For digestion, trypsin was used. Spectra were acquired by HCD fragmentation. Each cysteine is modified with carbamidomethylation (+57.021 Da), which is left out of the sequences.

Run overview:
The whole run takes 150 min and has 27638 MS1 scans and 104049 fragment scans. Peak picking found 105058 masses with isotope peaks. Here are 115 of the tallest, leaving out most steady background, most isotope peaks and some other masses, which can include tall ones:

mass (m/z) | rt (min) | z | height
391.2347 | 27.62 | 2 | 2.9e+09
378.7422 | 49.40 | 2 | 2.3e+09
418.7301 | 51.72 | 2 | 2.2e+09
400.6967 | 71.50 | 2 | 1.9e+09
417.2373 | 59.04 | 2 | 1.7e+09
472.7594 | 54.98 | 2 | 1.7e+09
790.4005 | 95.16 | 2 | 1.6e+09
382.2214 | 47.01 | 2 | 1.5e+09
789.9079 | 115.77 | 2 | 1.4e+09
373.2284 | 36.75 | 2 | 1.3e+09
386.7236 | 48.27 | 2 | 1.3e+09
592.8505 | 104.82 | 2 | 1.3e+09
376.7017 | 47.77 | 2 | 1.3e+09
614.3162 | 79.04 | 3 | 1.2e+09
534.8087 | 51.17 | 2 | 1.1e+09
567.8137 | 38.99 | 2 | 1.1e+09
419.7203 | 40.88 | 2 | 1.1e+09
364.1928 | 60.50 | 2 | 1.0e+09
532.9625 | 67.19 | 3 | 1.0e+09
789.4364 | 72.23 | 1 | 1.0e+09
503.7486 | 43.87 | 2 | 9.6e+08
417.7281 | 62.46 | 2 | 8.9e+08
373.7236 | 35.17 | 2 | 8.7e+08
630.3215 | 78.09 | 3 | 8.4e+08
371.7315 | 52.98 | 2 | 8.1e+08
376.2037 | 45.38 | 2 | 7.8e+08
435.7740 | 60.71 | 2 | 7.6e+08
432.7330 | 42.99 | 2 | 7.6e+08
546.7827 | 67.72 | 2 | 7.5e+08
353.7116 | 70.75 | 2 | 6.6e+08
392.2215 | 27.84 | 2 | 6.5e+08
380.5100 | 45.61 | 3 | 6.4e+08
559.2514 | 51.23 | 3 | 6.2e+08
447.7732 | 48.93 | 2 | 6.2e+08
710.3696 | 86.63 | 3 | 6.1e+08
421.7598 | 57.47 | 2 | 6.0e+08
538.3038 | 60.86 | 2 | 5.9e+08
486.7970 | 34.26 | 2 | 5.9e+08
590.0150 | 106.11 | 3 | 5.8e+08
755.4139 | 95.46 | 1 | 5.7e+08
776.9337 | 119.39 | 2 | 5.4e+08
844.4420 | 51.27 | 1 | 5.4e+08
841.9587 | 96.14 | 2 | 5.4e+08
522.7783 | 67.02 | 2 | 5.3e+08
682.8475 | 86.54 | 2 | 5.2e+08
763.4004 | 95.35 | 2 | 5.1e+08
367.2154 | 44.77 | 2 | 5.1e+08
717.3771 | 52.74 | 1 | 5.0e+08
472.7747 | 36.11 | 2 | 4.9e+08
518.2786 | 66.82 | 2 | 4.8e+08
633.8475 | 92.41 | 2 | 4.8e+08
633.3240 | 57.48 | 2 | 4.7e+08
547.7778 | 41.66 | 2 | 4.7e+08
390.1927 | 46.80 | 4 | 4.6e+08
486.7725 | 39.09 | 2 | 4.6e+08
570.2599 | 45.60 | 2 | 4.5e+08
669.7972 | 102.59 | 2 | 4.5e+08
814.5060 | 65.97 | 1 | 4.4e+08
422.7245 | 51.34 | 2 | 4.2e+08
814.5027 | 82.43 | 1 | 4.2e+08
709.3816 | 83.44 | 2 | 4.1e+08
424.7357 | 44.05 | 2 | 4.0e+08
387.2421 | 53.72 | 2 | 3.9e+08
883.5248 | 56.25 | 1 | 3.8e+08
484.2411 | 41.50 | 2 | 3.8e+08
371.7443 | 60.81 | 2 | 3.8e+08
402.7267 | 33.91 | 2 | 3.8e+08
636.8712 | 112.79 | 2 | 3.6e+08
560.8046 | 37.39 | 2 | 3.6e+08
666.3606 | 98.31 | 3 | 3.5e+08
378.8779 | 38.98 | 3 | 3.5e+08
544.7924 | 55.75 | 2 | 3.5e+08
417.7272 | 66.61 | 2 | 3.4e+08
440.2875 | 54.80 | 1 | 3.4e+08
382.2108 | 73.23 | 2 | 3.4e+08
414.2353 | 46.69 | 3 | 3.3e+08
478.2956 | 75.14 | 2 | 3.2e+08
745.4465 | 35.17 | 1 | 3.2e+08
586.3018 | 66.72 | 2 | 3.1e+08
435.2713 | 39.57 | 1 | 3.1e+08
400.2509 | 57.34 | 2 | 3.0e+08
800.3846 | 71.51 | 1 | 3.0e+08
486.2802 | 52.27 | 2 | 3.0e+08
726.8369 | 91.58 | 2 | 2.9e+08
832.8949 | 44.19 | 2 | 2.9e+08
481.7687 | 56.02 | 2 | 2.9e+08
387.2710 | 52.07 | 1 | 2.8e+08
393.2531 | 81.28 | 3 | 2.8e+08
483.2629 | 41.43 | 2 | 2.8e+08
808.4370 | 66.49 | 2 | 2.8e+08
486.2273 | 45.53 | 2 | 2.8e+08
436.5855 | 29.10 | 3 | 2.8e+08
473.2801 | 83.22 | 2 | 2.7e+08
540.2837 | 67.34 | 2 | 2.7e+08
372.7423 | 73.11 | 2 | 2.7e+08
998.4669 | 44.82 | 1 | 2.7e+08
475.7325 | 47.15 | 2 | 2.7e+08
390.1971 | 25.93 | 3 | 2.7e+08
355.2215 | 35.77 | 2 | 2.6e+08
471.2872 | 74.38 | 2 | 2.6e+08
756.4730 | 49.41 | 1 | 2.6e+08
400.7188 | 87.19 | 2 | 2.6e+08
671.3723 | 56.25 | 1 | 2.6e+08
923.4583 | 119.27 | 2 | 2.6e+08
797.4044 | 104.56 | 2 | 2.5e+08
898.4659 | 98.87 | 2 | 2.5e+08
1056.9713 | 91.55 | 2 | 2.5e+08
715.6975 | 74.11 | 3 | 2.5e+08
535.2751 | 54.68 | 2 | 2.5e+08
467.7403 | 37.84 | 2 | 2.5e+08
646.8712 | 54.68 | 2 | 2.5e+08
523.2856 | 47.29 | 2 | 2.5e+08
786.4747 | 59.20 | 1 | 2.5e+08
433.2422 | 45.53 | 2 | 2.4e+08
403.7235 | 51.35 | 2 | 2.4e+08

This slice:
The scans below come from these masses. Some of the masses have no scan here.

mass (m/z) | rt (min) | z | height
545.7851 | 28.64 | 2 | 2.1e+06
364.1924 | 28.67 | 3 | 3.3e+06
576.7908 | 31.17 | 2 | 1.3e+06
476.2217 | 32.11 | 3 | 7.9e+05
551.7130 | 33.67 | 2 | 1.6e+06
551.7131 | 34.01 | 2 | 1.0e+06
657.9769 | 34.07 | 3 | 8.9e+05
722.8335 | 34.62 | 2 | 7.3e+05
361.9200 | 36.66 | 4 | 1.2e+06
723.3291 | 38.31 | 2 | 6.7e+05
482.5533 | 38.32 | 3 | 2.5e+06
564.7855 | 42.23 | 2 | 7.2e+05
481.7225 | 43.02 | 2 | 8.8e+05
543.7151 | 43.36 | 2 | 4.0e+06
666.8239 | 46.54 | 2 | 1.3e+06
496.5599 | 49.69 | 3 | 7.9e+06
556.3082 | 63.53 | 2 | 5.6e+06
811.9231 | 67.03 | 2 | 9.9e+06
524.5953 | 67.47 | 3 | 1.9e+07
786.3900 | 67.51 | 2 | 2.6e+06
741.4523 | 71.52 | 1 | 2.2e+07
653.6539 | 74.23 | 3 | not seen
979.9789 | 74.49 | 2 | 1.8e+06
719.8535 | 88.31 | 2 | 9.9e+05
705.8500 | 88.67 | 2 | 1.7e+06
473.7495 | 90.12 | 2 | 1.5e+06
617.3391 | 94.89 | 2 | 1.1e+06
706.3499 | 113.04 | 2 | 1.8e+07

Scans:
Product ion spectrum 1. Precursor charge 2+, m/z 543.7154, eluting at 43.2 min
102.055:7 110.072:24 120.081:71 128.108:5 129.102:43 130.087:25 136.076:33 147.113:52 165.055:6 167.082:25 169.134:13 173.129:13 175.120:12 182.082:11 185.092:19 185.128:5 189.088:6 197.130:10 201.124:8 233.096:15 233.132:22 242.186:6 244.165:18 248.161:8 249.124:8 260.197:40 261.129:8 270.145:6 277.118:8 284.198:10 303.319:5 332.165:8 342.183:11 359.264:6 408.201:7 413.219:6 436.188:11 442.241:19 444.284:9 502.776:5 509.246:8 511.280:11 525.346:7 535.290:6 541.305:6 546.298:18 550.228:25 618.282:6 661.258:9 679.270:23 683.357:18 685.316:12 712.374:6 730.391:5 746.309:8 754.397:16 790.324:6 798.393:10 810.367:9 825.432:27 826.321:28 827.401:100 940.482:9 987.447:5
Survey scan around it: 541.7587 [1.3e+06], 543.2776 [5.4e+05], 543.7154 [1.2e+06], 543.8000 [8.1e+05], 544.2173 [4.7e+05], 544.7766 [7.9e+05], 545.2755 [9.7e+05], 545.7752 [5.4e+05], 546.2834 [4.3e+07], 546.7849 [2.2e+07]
Ions assigned:
m/z 147.113: y1
m/z 436.188: y3
m/z 550.228: y4
m/z 679.270: y5
m/z 129.102: y1-H2O
m/z 130.087: y1-NH3
m/z 661.258: y5-H2O
m/z 102.055: a1
m/z 233.096: a2
m/z 120.081: imm(F)
Candidates:
- EMFENCEK (95%)

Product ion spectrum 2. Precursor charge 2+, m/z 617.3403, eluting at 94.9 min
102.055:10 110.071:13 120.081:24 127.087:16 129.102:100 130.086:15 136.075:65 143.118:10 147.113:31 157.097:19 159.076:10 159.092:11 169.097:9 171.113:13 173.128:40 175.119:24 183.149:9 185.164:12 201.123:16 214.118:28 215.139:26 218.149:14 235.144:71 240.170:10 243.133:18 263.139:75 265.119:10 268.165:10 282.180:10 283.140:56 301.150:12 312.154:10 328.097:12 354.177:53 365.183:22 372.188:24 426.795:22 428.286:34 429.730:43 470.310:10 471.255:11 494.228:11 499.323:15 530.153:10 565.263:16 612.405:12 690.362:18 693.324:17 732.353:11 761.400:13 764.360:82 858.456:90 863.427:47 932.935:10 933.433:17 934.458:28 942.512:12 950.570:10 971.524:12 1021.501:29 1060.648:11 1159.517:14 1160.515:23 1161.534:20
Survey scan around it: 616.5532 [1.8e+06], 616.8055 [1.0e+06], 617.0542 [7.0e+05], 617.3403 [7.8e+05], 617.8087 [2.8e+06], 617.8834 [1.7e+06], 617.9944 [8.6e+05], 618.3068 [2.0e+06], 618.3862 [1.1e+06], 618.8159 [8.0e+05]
Ions assigned:
m/z 147.113: y1
m/z 690.362: y6
m/z 761.400: y7
m/z 858.456: y8
m/z 429.730: y8++
m/z 971.524: y9
m/z 263.139: b2
m/z 129.102: y1-H2O
m/z 130.086: y1-NH3
m/z 235.144: a2
m/z 268.165: PAV internal
m/z 282.180: LPA internal
m/z 136.075: imm(Y)
Candidates:
- VYLPAVDDLTK (99%)

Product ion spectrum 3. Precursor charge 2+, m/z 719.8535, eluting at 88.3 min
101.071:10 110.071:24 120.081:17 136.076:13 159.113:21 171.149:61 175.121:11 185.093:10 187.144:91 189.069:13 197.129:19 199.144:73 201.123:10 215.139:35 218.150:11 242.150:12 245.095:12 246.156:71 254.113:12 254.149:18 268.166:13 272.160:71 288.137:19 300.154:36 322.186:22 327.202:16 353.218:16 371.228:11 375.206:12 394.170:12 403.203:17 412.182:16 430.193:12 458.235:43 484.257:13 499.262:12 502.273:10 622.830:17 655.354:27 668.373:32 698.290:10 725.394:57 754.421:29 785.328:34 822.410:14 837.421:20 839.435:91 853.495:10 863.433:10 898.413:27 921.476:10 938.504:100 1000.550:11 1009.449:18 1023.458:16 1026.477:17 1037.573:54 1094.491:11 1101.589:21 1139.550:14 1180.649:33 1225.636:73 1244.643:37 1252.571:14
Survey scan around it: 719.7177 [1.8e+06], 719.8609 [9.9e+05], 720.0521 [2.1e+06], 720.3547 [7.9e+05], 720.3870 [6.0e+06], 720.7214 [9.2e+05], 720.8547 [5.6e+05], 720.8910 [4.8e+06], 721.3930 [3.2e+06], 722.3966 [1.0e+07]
Ions assigned:
m/z 218.150: y2
m/z 698.290: y6
m/z 785.328: y7
m/z 898.413: y8
m/z 1026.477: y9
m/z 1139.550: y10
m/z 300.154: b3
m/z 201.123: y2-NH3
m/z 430.193: y4-H2O
m/z 1009.449: y9-NH3
m/z 272.160: a3
m/z 101.071: imm(Q)
m/z 136.076: imm(Y)
Candidates:
- ADILQLSYSDDAK (85%)
- something else (15%)

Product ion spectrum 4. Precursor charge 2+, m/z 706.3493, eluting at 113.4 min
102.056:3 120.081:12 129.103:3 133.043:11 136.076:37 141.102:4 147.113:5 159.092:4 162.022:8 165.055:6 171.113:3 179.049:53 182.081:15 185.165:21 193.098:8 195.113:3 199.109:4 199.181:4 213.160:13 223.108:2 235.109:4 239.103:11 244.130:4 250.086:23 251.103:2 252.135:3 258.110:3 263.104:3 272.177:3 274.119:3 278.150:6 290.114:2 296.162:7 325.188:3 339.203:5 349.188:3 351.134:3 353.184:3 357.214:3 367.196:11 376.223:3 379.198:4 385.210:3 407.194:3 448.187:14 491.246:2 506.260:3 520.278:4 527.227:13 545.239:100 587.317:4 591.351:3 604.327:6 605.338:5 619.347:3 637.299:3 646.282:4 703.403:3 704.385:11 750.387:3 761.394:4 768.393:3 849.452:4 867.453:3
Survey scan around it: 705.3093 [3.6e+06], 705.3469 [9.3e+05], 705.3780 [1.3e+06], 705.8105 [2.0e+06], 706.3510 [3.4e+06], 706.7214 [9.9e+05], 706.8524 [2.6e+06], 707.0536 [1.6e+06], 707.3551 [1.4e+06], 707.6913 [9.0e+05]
Ions assigned:
m/z 179.049: y1
m/z 250.086: y2
m/z 351.134: y3
m/z 448.187: y4
m/z 545.239: y5
m/z 646.282: y6
m/z 213.160: b2
m/z 376.223: b3
m/z 520.278: b5
m/z 619.347: b6
m/z 867.453: b8
m/z 527.227: y5-H2O
m/z 849.452: b8-H2O
m/z 185.165: a2
m/z 591.351: a6
m/z 171.113: TP-CO internal
m/z 195.113: PP internal
m/z 199.109: TP internal
m/z 223.108: YS-CO internal
m/z 244.130: SGV internal
m/z 251.103: YS internal
m/z 278.150: TPP-H2O internal
m/z 296.162: TPP internal
m/z 367.196: PPTA internal
m/z 407.194: VYSG internal
m/z 120.081: imm(F)
m/z 133.043: imm(C(cam))
m/z 136.076: imm(Y)
Candidates:
- LVYSGVFTPPTAC (99%)

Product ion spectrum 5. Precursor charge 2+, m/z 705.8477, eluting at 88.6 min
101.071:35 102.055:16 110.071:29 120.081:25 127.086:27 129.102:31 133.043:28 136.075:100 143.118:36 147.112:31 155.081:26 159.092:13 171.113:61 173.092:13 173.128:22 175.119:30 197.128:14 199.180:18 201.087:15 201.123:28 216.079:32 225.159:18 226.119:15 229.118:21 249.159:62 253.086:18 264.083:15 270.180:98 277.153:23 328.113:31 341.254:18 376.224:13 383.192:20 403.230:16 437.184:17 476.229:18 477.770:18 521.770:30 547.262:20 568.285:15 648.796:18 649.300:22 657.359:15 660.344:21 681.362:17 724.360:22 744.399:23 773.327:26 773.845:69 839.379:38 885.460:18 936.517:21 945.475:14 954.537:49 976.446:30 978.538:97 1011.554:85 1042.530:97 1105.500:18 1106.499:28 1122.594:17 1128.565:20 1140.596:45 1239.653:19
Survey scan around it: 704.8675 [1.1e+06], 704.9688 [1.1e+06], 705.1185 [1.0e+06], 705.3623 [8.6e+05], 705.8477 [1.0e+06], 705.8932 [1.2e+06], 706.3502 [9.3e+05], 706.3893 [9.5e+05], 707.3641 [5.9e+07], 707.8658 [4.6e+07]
Ions assigned:
m/z 147.112: y1
m/z 657.359: y5
m/z 1128.565: y9
m/z 155.081: b2
m/z 129.102: y1-H2O
m/z 127.086: a2
m/z 101.071: imm(Q)
m/z 102.055: imm(E)
m/z 120.081: imm(F)
m/z 136.075: imm(Y)
Candidates:
- GPQNEDISYFIK (90%)

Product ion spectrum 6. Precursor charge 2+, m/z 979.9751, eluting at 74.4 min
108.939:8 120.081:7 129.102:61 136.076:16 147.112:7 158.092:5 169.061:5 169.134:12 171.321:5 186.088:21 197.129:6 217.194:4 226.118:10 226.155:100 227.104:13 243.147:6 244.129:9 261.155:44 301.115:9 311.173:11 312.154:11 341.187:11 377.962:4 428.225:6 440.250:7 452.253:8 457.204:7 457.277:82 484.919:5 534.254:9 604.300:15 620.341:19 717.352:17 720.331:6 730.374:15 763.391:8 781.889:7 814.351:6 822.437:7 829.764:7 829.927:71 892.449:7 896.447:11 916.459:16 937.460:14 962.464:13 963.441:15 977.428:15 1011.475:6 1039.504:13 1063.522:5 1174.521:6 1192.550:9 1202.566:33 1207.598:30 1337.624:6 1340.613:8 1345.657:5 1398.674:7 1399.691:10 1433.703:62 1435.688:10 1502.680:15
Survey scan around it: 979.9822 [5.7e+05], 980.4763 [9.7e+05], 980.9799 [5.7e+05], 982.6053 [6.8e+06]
Ions assigned:
m/z 147.112: y1
m/z 261.155: y2
m/z 457.277: y4
m/z 620.341: y5
m/z 896.447: y7
m/z 1011.475: y8
m/z 1207.598: y10
m/z 604.300: y10++
m/z 1433.703: y12
m/z 717.352: y12++
m/z 829.927: y14++
m/z 186.088: b2
m/z 301.115: b3
m/z 1192.550: b11
m/z 1502.680: b13
m/z 129.102: y1-H2O
m/z 243.147: y2-H2O
m/z 244.129: y2-NH3
m/z 440.250: y4-NH3
m/z 169.061: b2-NH3
m/z 158.092: a2
m/z 169.134: PV-CO internal
m/z 197.129: PV internal
m/z 226.155: PK internal
m/z 227.104: PE internal
m/z 311.173: PVN internal
m/z 312.154: PVD internal
m/z 452.253: PKPE internal
m/z 120.081: imm(F)
m/z 136.076: imm(Y)
Candidates:
- NADPKPEPVDEFYPVNK (99%)

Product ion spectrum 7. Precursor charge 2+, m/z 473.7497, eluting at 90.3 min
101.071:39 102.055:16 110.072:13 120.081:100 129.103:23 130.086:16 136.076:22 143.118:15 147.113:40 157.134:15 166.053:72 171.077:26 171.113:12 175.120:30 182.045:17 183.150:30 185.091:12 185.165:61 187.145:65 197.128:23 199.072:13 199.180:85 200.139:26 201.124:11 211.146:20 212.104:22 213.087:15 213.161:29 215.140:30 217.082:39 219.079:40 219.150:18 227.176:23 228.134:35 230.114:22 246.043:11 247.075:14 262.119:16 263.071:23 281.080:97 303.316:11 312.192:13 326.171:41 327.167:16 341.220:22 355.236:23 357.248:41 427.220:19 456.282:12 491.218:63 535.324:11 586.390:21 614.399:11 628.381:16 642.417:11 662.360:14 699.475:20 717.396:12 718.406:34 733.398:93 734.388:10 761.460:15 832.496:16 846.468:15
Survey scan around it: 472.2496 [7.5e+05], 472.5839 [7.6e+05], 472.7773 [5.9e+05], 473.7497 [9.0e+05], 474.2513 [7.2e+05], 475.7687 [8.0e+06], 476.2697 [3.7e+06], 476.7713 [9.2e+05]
Ions assigned:
m/z 166.053: y1
m/z 281.080: y2
m/z 491.218: y4
m/z 227.176: b2
m/z 355.236: b3
m/z 456.282: b4
m/z 102.055: y1-CH4SO
m/z 217.082: y2-CH4SO
m/z 263.071: y2-H2O
m/z 427.220: y4-CH4SO
m/z 535.324: b5-H2O
m/z 199.180: a2
m/z 312.192: TPI internal
m/z 326.171: PID internal
m/z 327.167: QTP internal
m/z 101.071: imm(Q)
Candidates:
- LLQTPIDM[Oxidation] (99%)

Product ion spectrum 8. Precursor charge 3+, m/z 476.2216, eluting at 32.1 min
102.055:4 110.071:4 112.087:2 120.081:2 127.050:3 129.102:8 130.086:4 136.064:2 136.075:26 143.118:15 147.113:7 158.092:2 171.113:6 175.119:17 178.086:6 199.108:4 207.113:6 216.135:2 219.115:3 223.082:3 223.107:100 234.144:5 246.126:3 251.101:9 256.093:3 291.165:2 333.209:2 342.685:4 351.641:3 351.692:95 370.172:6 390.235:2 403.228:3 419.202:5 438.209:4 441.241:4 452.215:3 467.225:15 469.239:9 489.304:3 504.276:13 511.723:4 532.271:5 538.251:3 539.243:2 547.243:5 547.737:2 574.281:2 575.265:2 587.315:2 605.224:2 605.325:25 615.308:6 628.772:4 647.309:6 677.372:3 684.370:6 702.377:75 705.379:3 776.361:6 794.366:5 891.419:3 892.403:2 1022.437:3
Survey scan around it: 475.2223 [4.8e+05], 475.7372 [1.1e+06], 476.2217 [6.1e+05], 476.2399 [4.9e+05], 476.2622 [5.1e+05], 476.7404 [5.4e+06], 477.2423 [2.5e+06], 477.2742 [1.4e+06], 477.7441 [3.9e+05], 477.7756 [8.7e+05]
Ions assigned:
m/z 147.113: y1
m/z 438.209: y4
m/z 575.265: y5
m/z 1022.437: y9
m/z 511.723: y9++
m/z 547.243: y10++
m/z 628.772: y11++
m/z 171.113: b2
m/z 129.102: y1-H2O
m/z 130.086: y1-NH3
m/z 143.118: a2
m/z 102.055: imm(E)
m/z 110.071: imm(H)
m/z 120.081: imm(F)
m/z 136.075: imm(Y)
Candidates:
- AVYAGENFHHGD[Dehydrated]K (35%)
- something else (65%)

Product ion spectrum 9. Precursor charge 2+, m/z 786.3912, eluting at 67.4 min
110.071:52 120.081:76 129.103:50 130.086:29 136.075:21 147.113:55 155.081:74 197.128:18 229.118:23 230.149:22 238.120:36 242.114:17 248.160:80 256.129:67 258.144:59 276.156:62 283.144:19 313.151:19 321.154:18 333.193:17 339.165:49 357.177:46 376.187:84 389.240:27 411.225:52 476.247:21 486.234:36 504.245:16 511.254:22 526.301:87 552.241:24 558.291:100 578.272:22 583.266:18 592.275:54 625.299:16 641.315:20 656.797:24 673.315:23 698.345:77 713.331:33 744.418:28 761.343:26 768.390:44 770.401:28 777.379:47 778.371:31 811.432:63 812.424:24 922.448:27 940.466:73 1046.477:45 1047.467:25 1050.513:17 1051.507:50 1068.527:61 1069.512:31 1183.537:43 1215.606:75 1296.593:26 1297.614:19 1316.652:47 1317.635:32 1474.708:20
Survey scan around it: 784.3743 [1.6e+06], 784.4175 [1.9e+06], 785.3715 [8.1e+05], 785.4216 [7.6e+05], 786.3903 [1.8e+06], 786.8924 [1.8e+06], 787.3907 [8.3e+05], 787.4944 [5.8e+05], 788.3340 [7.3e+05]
Ions assigned:
m/z 147.113: y1
m/z 276.156: y2
m/z 389.240: y3
m/z 526.301: y4
m/z 641.315: y5
m/z 698.345: y6
m/z 811.432: y7
m/z 940.466: y8
m/z 1068.527: y9
m/z 1215.606: y10
m/z 1316.652: y11
m/z 1474.708: y13
m/z 155.081: b2
m/z 256.129: b3
m/z 357.177: b4
m/z 504.245: b5
m/z 761.343: b7
m/z 1046.477: b10
m/z 1183.537: b11
m/z 592.275: b11++
m/z 713.331: b13++
m/z 129.103: y1-H2O
m/z 130.086: y1-NH3
m/z 258.144: y2-H2O
m/z 922.448: y8-H2O
m/z 1050.513: y9-H2O
m/z 1051.507: y9-NH3
m/z 238.120: b3-H2O
m/z 339.165: b4-H2O
m/z 486.234: b5-H2O
m/z 583.266: b11-H2O++
m/z 476.247: a5
m/z 777.379: parent-H2O++
m/z 110.071: imm(H)
m/z 120.081: imm(F)
Candidates:
- PGTTFQELGDHIEK (99%)

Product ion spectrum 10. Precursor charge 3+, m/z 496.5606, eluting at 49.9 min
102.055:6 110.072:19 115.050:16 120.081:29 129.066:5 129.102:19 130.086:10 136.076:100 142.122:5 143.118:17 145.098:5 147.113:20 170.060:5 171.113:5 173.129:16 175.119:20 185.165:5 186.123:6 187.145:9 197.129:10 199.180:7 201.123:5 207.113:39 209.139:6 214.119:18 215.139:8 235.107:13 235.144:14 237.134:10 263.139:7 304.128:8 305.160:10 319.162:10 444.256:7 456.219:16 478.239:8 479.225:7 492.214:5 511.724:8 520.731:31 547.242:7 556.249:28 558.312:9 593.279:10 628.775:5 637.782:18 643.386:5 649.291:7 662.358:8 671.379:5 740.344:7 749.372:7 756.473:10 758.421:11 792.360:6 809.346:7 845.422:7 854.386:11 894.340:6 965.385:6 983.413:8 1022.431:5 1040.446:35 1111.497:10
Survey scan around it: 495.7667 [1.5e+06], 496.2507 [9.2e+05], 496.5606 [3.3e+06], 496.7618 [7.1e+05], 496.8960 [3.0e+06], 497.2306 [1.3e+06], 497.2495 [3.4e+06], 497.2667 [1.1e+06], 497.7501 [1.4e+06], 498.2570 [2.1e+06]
Ions assigned:
m/z 147.113: y1
m/z 319.162: y3
m/z 456.219: y4
m/z 593.279: y5
m/z 740.344: y6
m/z 854.386: y7
m/z 492.214: y8++
m/z 1040.446: y9
m/z 520.731: y9++
m/z 1111.497: y10
m/z 556.249: y10++
m/z 637.782: y11++
m/z 115.050: b1
m/z 214.119: b2
m/z 129.102: y1-H2O
m/z 130.086: y1-NH3
m/z 1022.431: y9-H2O
m/z 511.724: y9-H2O++
m/z 547.242: y10-H2O++
m/z 628.775: y11-H2O++
m/z 186.123: a2
m/z 129.066: AG internal
m/z 207.113: YA-CO internal
m/z 235.107: YA internal
m/z 235.144: VY-CO internal
m/z 263.139: VY internal
m/z 102.055: imm(E)
m/z 110.072: imm(H)
m/z 120.081: imm(F)
m/z 136.076: imm(Y)
Candidates:
- [Carbamyl]-AVYAGENFHHGDK (80%)
- something else (20%)

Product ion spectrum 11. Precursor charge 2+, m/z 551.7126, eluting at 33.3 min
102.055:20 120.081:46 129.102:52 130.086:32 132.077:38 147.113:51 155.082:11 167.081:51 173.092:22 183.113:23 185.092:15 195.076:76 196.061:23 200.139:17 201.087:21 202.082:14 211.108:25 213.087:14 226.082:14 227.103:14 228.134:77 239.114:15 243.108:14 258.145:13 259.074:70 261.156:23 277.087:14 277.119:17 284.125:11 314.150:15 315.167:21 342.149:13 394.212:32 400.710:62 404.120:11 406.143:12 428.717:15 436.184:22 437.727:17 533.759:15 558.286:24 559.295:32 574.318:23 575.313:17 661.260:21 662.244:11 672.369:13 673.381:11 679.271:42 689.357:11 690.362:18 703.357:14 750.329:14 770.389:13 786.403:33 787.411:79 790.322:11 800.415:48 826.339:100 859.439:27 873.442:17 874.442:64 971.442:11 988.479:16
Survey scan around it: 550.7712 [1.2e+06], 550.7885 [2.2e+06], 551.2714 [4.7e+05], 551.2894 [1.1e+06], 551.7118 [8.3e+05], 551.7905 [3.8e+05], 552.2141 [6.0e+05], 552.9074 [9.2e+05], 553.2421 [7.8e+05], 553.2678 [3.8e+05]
Against scan 1, the neutral mass is about 15.99 Da heavier. The peaks in common include scan 1's y1, y3 and y5.
Ions assigned:
m/z 147.113: y1
m/z 436.184: y3
m/z 679.271: y5
m/z 826.339: y6
m/z 277.087: b2
m/z 129.102: y1-H2O
m/z 130.086: y1-NH3
m/z 258.145: y2-H2O
m/z 661.260: y5-H2O
m/z 662.244: y5-NH3
m/z 213.087: b2-CH4SO
m/z 259.074: b2-H2O
m/z 406.143: b3-H2O
m/z 102.055: a1
m/z 404.120: ENC internal
m/z 120.081: imm(F)
Candidates:
- EM[Oxidation]FENCEK (99%)
Another precursor seems to contribute: LNSPNSNINK (2+), giving b2 228.134, y2 261.156, b3 315.167, y5 575.313, y6 689.357, y8 873.442

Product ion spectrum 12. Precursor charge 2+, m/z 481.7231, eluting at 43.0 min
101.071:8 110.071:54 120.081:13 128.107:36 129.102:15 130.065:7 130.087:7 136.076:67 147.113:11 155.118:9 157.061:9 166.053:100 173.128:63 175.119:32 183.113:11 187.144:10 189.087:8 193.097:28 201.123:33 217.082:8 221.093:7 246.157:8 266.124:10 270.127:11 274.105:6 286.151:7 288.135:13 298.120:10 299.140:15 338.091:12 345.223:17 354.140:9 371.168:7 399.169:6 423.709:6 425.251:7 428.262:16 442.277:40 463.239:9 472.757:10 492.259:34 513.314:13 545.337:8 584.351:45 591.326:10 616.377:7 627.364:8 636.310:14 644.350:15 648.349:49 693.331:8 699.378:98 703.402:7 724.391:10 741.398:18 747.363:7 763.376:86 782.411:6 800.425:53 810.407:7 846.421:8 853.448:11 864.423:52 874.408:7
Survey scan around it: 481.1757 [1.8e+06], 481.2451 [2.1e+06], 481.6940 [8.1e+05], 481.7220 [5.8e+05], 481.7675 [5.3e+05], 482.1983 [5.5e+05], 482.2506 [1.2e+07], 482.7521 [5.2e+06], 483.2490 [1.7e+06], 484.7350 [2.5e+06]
Ions assigned: no assignments
Candidates: no peptide assigned

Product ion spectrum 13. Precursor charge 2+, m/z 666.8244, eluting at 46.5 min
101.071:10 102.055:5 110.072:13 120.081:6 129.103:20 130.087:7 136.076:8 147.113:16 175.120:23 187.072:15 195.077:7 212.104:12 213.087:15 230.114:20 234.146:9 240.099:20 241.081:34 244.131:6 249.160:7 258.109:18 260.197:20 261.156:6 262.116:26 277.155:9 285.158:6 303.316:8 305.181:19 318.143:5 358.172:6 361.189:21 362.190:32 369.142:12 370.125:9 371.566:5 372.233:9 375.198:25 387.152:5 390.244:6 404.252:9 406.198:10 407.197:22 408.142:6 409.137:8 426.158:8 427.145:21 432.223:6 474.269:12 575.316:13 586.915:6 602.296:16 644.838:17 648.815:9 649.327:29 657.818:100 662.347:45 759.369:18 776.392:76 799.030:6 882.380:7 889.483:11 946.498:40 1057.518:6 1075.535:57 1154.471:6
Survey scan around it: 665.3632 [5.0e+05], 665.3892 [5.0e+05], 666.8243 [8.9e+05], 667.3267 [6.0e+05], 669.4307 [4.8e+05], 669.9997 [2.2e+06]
Ions assigned:
m/z 175.120: y1
m/z 375.198: y3
m/z 474.269: y4
m/z 575.316: y5
m/z 662.347: y6
m/z 776.392: y7
m/z 889.483: y8
m/z 946.498: y9
m/z 1075.535: y10
m/z 258.109: b2
m/z 387.152: b3
m/z 358.172: y3-NH3
m/z 759.369: y7-NH3
m/z 240.099: b2-H2O
m/z 241.081: b2-NH3
m/z 369.142: b3-H2O
m/z 370.125: b3-NH3
m/z 426.158: b4-H2O
m/z 427.145: b4-NH3
m/z 101.071: a1
m/z 230.114: a2
m/z 657.818: parent-H2O++
m/z 187.072: EG internal
m/z 285.158: GLN internal
m/z 102.055: imm(E)
Candidates:
- QEEGLNSTVAER (99%)

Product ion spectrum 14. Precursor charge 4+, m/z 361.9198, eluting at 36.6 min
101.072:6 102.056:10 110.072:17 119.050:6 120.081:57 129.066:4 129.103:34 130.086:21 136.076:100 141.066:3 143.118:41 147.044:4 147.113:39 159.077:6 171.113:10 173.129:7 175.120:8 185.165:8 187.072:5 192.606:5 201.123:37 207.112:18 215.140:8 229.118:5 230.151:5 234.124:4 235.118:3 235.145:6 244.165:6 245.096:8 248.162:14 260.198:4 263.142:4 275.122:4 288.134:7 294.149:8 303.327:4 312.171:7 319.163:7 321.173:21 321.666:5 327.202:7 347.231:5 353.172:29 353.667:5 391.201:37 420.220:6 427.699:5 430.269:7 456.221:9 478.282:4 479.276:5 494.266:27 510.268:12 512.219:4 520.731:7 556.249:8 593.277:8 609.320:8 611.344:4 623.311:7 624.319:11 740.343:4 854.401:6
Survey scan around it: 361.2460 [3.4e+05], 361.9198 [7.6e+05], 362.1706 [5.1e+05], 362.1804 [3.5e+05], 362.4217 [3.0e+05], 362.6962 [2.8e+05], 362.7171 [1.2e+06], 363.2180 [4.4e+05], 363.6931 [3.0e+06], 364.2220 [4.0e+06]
Ions assigned:
m/z 147.113: y1
m/z 319.163: y3
m/z 456.221: y4
m/z 593.277: y5
m/z 740.343: y6
m/z 854.401: y7
m/z 427.699: y7++
m/z 520.731: y9++
m/z 556.249: y10++
m/z 171.113: b2
m/z 129.103: y1-H2O
m/z 130.086: y1-NH3
m/z 288.134: y5-H2O++
m/z 512.219: y9-NH3++
m/z 143.118: a2
m/z 101.072: AG-CO internal
m/z 129.066: AG internal
m/z 159.077: GE-CO internal
m/z 187.072: GE internal
m/z 235.145: VY-CO internal
m/z 263.142: VY internal
m/z 391.201: VYAG internal
m/z 102.056: imm(E)
m/z 110.072: imm(H)
m/z 120.081: imm(F)
m/z 136.076: imm(Y)
Candidates:
- AVYAGENFHHGDK (99%)

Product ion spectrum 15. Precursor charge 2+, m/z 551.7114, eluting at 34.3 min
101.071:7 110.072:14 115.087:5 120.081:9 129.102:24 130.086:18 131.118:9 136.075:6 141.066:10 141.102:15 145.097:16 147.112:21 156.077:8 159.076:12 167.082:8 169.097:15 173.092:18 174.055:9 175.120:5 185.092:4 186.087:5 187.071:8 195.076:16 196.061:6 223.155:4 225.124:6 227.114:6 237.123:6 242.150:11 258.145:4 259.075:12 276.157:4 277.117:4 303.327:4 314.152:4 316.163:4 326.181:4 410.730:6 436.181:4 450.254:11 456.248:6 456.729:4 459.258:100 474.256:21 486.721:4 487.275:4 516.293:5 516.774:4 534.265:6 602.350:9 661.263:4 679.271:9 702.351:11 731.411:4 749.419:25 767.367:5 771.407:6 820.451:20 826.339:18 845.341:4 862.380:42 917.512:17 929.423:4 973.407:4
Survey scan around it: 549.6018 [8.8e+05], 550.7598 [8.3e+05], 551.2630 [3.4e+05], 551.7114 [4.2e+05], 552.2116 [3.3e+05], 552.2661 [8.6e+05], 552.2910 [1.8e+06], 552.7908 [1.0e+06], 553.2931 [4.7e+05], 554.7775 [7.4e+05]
Same precursor as scan 11. The peaks in common include that scan's y1, y3, y5 and y6.
Ions assigned:
m/z 147.112: y1
m/z 276.157: y2
m/z 436.181: y3
m/z 679.271: y5
m/z 826.339: y6
m/z 129.102: y1-H2O
m/z 130.086: y1-NH3
m/z 258.145: y2-H2O
m/z 661.263: y5-H2O
m/z 259.075: b2-H2O
m/z 120.081: imm(F)
Candidates:
- EM[Oxidation]FENCEK (90%)

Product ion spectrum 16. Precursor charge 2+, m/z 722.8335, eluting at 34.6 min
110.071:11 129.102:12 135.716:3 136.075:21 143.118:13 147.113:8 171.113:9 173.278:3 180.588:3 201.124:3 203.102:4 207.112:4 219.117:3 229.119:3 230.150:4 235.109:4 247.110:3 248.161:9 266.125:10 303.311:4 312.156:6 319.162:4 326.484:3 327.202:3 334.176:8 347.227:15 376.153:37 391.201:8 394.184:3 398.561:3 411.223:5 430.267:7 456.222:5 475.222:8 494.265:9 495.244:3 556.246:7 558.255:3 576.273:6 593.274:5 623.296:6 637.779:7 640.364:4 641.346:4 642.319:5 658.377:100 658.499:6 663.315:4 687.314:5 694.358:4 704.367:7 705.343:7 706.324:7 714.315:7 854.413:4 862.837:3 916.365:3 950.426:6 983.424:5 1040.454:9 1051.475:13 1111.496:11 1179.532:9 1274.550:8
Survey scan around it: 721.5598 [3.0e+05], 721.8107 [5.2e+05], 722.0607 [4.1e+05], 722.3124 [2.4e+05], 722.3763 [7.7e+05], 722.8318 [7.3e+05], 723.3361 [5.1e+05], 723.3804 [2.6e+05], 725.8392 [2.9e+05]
Same neutral mass as scan 14, at another charge, but 2 min earlier. Recurring here: scan 14's b2, y1, y3, y4, y5 and y10++.
Ions assigned:
m/z 147.113: y1
m/z 319.162: y3
m/z 456.222: y4
m/z 593.274: y5
m/z 983.424: y8
m/z 1040.454: y9
m/z 1111.496: y10
m/z 556.246: y10++
m/z 1274.550: y11
m/z 637.779: y11++
m/z 687.314: y12++
m/z 171.113: b2
m/z 334.176: b3
m/z 129.102: y1-H2O
m/z 143.118: a2
m/z 714.315: parent-NH3++
m/z 110.071: imm(H)
m/z 136.075: imm(Y)
Candidates:
- AVYAGENFHHGDK (99%)

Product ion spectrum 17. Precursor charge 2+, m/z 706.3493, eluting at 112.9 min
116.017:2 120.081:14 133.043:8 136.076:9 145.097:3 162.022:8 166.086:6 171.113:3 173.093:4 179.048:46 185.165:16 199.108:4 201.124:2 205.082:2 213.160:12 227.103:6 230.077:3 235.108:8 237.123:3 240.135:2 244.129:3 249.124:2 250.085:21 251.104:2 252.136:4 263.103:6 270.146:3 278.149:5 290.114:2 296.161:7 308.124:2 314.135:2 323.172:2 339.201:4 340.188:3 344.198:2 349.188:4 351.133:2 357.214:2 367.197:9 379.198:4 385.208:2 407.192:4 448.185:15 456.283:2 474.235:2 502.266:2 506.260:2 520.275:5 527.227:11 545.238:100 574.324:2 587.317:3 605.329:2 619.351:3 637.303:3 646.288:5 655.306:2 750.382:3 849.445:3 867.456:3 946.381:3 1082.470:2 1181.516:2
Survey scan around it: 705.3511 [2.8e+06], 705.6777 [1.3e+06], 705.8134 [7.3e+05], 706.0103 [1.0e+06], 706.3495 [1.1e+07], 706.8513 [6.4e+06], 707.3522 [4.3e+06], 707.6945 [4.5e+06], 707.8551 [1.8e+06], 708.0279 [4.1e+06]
The same precursor as scan 4. The peaks in common include that scan's b6, b8, y1, y2, y3, y4, y5 and y6.
Ions assigned:
m/z 179.048: y1
m/z 250.085: y2
m/z 351.133: y3
m/z 448.185: y4
m/z 545.238: y5
m/z 646.288: y6
m/z 213.160: b2
m/z 520.275: b5
m/z 619.351: b6
m/z 867.456: b8
m/z 527.227: y5-H2O
m/z 502.266: b5-H2O
m/z 849.445: b8-H2O
m/z 185.165: a2
m/z 145.097: TA-CO internal
m/z 171.113: TP-CO internal
m/z 173.093: TA internal
m/z 199.108: TP internal
m/z 244.129: SGV internal
m/z 249.124: FT internal
m/z 251.104: YS internal
m/z 252.136: PTA-H2O internal
m/z 270.146: PTA internal
m/z 278.149: TPP-H2O internal
m/z 290.114: YSG-H2O internal
m/z 296.161: TPP internal
m/z 308.124: YSG internal
m/z 367.197: PPTA internal
m/z 407.192: VYSG internal
m/z 120.081: imm(F)
m/z 133.043: imm(C(cam))
m/z 136.076: imm(Y)
Candidates:
- LVYSGVFTPPTAC (99%)

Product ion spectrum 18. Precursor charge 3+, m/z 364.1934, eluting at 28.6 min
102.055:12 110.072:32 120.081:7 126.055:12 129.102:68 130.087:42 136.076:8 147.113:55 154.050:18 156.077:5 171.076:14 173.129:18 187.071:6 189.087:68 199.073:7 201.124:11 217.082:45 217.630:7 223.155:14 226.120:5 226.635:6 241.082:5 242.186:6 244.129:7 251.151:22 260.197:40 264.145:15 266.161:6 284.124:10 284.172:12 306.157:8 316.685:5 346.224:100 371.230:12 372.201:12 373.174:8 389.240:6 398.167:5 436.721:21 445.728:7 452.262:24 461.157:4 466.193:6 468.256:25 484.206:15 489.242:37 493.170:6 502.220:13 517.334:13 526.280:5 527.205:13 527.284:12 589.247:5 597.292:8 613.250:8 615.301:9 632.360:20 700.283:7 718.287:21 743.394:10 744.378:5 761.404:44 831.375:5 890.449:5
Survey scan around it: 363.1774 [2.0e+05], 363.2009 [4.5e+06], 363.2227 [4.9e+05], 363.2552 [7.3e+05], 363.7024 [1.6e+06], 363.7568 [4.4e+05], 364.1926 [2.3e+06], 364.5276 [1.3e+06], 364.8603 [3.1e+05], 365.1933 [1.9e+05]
Ions assigned:
m/z 147.113: y1
m/z 260.197: y2
m/z 389.240: y3
m/z 517.334: y4
m/z 632.360: y5
m/z 316.685: y5++
m/z 761.404: y6
m/z 890.449: y7
m/z 445.728: y7++
m/z 489.242: y8++
m/z 201.124: b2
m/z 831.375: b7
m/z 129.102: y1-H2O
m/z 130.087: y1-NH3
m/z 242.186: y2-H2O
m/z 371.230: y3-H2O
m/z 743.394: y6-H2O
m/z 744.378: y6-NH3
m/z 372.201: y6-H2O++
m/z 436.721: y7-H2O++
m/z 173.129: a2
m/z 373.174: EDK internal
m/z 102.055: imm(E)
Candidates:
- LSEEDKEIK (99%)

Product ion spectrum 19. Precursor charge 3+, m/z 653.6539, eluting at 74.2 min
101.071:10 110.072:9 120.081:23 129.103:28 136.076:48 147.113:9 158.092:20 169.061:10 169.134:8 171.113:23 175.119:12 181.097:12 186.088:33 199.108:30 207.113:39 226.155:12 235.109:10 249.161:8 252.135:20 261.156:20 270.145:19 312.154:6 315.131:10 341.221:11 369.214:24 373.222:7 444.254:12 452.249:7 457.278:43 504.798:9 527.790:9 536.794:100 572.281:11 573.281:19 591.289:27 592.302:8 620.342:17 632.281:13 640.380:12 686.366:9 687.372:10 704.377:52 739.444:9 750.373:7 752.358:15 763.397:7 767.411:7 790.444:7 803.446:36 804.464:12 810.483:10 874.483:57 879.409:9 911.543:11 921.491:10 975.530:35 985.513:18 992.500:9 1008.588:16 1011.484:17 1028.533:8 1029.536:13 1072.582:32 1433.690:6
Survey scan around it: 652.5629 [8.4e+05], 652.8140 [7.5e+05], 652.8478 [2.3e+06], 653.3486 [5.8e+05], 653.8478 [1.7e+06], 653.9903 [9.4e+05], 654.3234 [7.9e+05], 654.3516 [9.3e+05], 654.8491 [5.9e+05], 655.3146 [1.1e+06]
The same neutral mass as scan 6, in a different charge state and at about the same time. The peaks in common include that scan's b2, y1, y2, y4, y5, y8 and y12.
Ions assigned:
m/z 147.113: y1
m/z 261.156: y2
m/z 457.278: y4
m/z 620.342: y5
m/z 767.411: y6
m/z 1011.484: y8
m/z 1433.690: y12
m/z 186.088: b2
m/z 752.358: b7
m/z 129.103: y1-H2O
m/z 169.061: b2-NH3
m/z 158.092: a2
m/z 312.154: PVD internal
m/z 452.249: PKPE internal
m/z 120.081: imm(F)
m/z 136.076: imm(Y)
Candidates:
- NADPKPEPVDEFYPVNK (99%)

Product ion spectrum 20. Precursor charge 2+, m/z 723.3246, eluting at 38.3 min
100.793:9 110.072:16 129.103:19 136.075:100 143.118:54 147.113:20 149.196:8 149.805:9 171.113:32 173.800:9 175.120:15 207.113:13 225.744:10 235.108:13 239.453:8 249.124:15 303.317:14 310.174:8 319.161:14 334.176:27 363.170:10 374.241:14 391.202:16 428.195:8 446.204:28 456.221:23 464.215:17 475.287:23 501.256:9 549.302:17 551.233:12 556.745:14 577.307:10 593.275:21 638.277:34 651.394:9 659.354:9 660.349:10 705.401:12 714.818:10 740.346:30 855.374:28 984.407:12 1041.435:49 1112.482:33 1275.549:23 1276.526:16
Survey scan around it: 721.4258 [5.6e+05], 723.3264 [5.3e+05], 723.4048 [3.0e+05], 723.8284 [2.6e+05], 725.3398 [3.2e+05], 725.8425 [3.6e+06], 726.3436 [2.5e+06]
Compared with scan 16, the neutral mass is about 0.98 Da heavier. Recurring here: that scan's b2, b3, y1, y3, y4 and y5. Moved by the same mass, divided by the ion's charge: that scan's y8 to 984.407, y9 to 1041.435, y10 to 1112.482, y10++ to 556.745, y11 to 1275.549.
Ions assigned:
m/z 147.113: y1
m/z 319.161: y3
m/z 456.221: y4
m/z 593.275: y5
m/z 740.346: y6
m/z 855.374: y7
m/z 428.195: y7++
m/z 984.407: y8
m/z 1041.435: y9
m/z 1112.482: y10
m/z 556.745: y10++
m/z 1275.549: y11
m/z 638.277: y11++
m/z 171.113: b2
m/z 334.176: b3
m/z 129.103: y1-H2O
m/z 143.118: a2
m/z 714.818: parent-NH3++
m/z 207.113: YA-CO internal
m/z 235.108: YA internal
m/z 110.072: imm(H)
m/z 136.075: imm(Y)
Candidates:
- AVYAGEN[Deamidated]FHHGDK (99%)

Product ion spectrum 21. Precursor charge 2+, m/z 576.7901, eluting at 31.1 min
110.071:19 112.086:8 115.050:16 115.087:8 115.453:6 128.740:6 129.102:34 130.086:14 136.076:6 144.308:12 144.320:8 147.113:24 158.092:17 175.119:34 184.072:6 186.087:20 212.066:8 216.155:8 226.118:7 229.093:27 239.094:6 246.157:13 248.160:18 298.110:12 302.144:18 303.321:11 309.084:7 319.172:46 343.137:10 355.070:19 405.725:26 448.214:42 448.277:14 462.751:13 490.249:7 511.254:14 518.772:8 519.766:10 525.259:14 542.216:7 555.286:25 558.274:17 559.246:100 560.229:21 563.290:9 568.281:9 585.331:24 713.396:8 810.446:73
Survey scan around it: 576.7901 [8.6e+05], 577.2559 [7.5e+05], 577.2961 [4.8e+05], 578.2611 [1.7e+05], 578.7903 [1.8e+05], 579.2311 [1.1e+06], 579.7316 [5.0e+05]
Ions assigned:
m/z 147.113: y1
m/z 248.160: y2
m/z 448.277: y4
m/z 585.331: y5
m/z 713.396: y6
m/z 810.446: y7
m/z 405.725: y7++
m/z 462.751: y8++
m/z 519.766: y9++
m/z 115.050: b1
m/z 229.093: b2
m/z 343.137: b3
m/z 129.102: y1-H2O
m/z 130.086: y1-NH3
m/z 511.254: y9-NH3++
m/z 212.066: b2-NH3
m/z 568.281: parent-NH3++
m/z 563.290: PQHSI internal
m/z 110.071: imm(H)
Candidates:
- [Carbamyl]-ANNPQHSITK (85%)
- something else (15%)

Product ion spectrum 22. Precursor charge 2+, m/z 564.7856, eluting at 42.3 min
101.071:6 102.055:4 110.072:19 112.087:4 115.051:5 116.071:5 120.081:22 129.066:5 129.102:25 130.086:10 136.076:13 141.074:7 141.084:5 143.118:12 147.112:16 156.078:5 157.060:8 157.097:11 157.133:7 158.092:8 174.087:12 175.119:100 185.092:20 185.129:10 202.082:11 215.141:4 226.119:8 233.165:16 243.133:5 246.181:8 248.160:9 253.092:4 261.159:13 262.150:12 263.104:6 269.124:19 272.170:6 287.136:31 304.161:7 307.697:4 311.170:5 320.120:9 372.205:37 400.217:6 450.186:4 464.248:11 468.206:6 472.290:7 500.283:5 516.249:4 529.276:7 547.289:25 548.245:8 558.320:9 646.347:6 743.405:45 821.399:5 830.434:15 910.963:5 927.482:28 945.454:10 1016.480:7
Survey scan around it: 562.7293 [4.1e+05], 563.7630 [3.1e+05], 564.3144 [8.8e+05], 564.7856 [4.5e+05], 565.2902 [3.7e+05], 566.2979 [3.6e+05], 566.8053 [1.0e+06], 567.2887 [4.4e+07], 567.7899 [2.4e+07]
Ions assigned:
m/z 175.119: y1
m/z 262.150: y2
m/z 472.290: y4
m/z 646.347: y6
m/z 743.405: y7
m/z 372.205: y7++
m/z 830.434: y8
m/z 927.482: y9
m/z 464.248: y9++
m/z 202.082: b2
m/z 158.092: y1-NH3
m/z 174.087: a2
m/z 112.087: imm(R-NH3)
Candidates:
- NSPSPSSPISR (99%)

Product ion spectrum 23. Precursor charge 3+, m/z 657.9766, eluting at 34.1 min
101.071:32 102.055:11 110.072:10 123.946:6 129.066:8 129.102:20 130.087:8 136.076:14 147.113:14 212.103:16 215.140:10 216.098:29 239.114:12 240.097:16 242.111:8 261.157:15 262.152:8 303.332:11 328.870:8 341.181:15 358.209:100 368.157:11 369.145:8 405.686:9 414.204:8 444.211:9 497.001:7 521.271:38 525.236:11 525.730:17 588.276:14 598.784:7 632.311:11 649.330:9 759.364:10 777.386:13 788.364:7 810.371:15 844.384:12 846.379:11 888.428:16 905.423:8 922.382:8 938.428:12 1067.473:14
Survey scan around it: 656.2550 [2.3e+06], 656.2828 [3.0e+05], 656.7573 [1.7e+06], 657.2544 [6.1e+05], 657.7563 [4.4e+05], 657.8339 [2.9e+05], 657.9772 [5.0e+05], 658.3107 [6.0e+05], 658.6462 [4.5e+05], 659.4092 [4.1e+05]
Ions assigned:
m/z 147.113: y1
m/z 261.157: y2
m/z 358.209: y3
m/z 521.271: y4
m/z 649.330: y5
m/z 777.386: y6
m/z 216.098: b2
m/z 810.371: b7
m/z 405.686: b7++
m/z 938.428: b8
m/z 1067.473: b9
m/z 129.102: y1-H2O
m/z 130.087: y1-NH3
m/z 341.181: y3-NH3
m/z 888.428: y7-NH3
m/z 525.236: b9-H2O++
m/z 525.730: b9-NH3++
m/z 212.103: PN internal
m/z 215.140: TL internal
m/z 101.071: imm(Q)
m/z 102.055: imm(E)
m/z 110.072: imm(H)
m/z 136.076: imm(Y)
Candidates:
- TNTLHENQEQQQYPNK (99%)

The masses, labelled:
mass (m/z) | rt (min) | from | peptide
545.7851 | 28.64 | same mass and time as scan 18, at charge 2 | LSEEDKEIK
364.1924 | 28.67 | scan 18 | LSEEDKEIK
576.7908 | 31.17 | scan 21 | [Carbamyl]-ANNPQHSITK
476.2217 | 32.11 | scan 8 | AVYAGENFHHGD[Dehydrated]K (only a guess)
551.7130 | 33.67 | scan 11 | EM[Oxidation]FENCEK
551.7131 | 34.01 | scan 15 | EM[Oxidation]FENCEK
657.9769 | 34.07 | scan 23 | TNTLHENQEQQQYPNK
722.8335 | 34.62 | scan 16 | AVYAGENFHHGDK
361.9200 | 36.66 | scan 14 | AVYAGENFHHGDK
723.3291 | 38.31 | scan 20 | AVYAGEN[Deamidated]FHHGDK
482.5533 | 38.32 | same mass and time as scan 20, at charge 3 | AVYAGEN[Deamidated]FHHGDK
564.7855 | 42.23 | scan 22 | NSPSPSSPISR
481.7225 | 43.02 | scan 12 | unknown
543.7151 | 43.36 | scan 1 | EMFENCEK
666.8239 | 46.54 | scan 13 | QEEGLNSTVAER
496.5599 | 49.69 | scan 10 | [Carbamyl]-AVYAGENFHHGDK (uncertain)
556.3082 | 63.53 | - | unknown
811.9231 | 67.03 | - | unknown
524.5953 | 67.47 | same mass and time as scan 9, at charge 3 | PGTTFQELGDHIEK
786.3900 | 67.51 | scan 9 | PGTTFQELGDHIEK
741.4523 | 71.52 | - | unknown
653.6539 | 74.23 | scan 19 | NADPKPEPVDEFYPVNK
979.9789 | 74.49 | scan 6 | NADPKPEPVDEFYPVNK
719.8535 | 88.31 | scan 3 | ADILQLSYSDDAK
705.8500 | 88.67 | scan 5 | GPQNEDISYFIK
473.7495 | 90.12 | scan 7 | LLQTPIDM[Oxidation]
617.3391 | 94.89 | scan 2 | VYLPAVDDLTK
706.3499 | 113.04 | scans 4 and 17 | LVYSGVFTPPTAC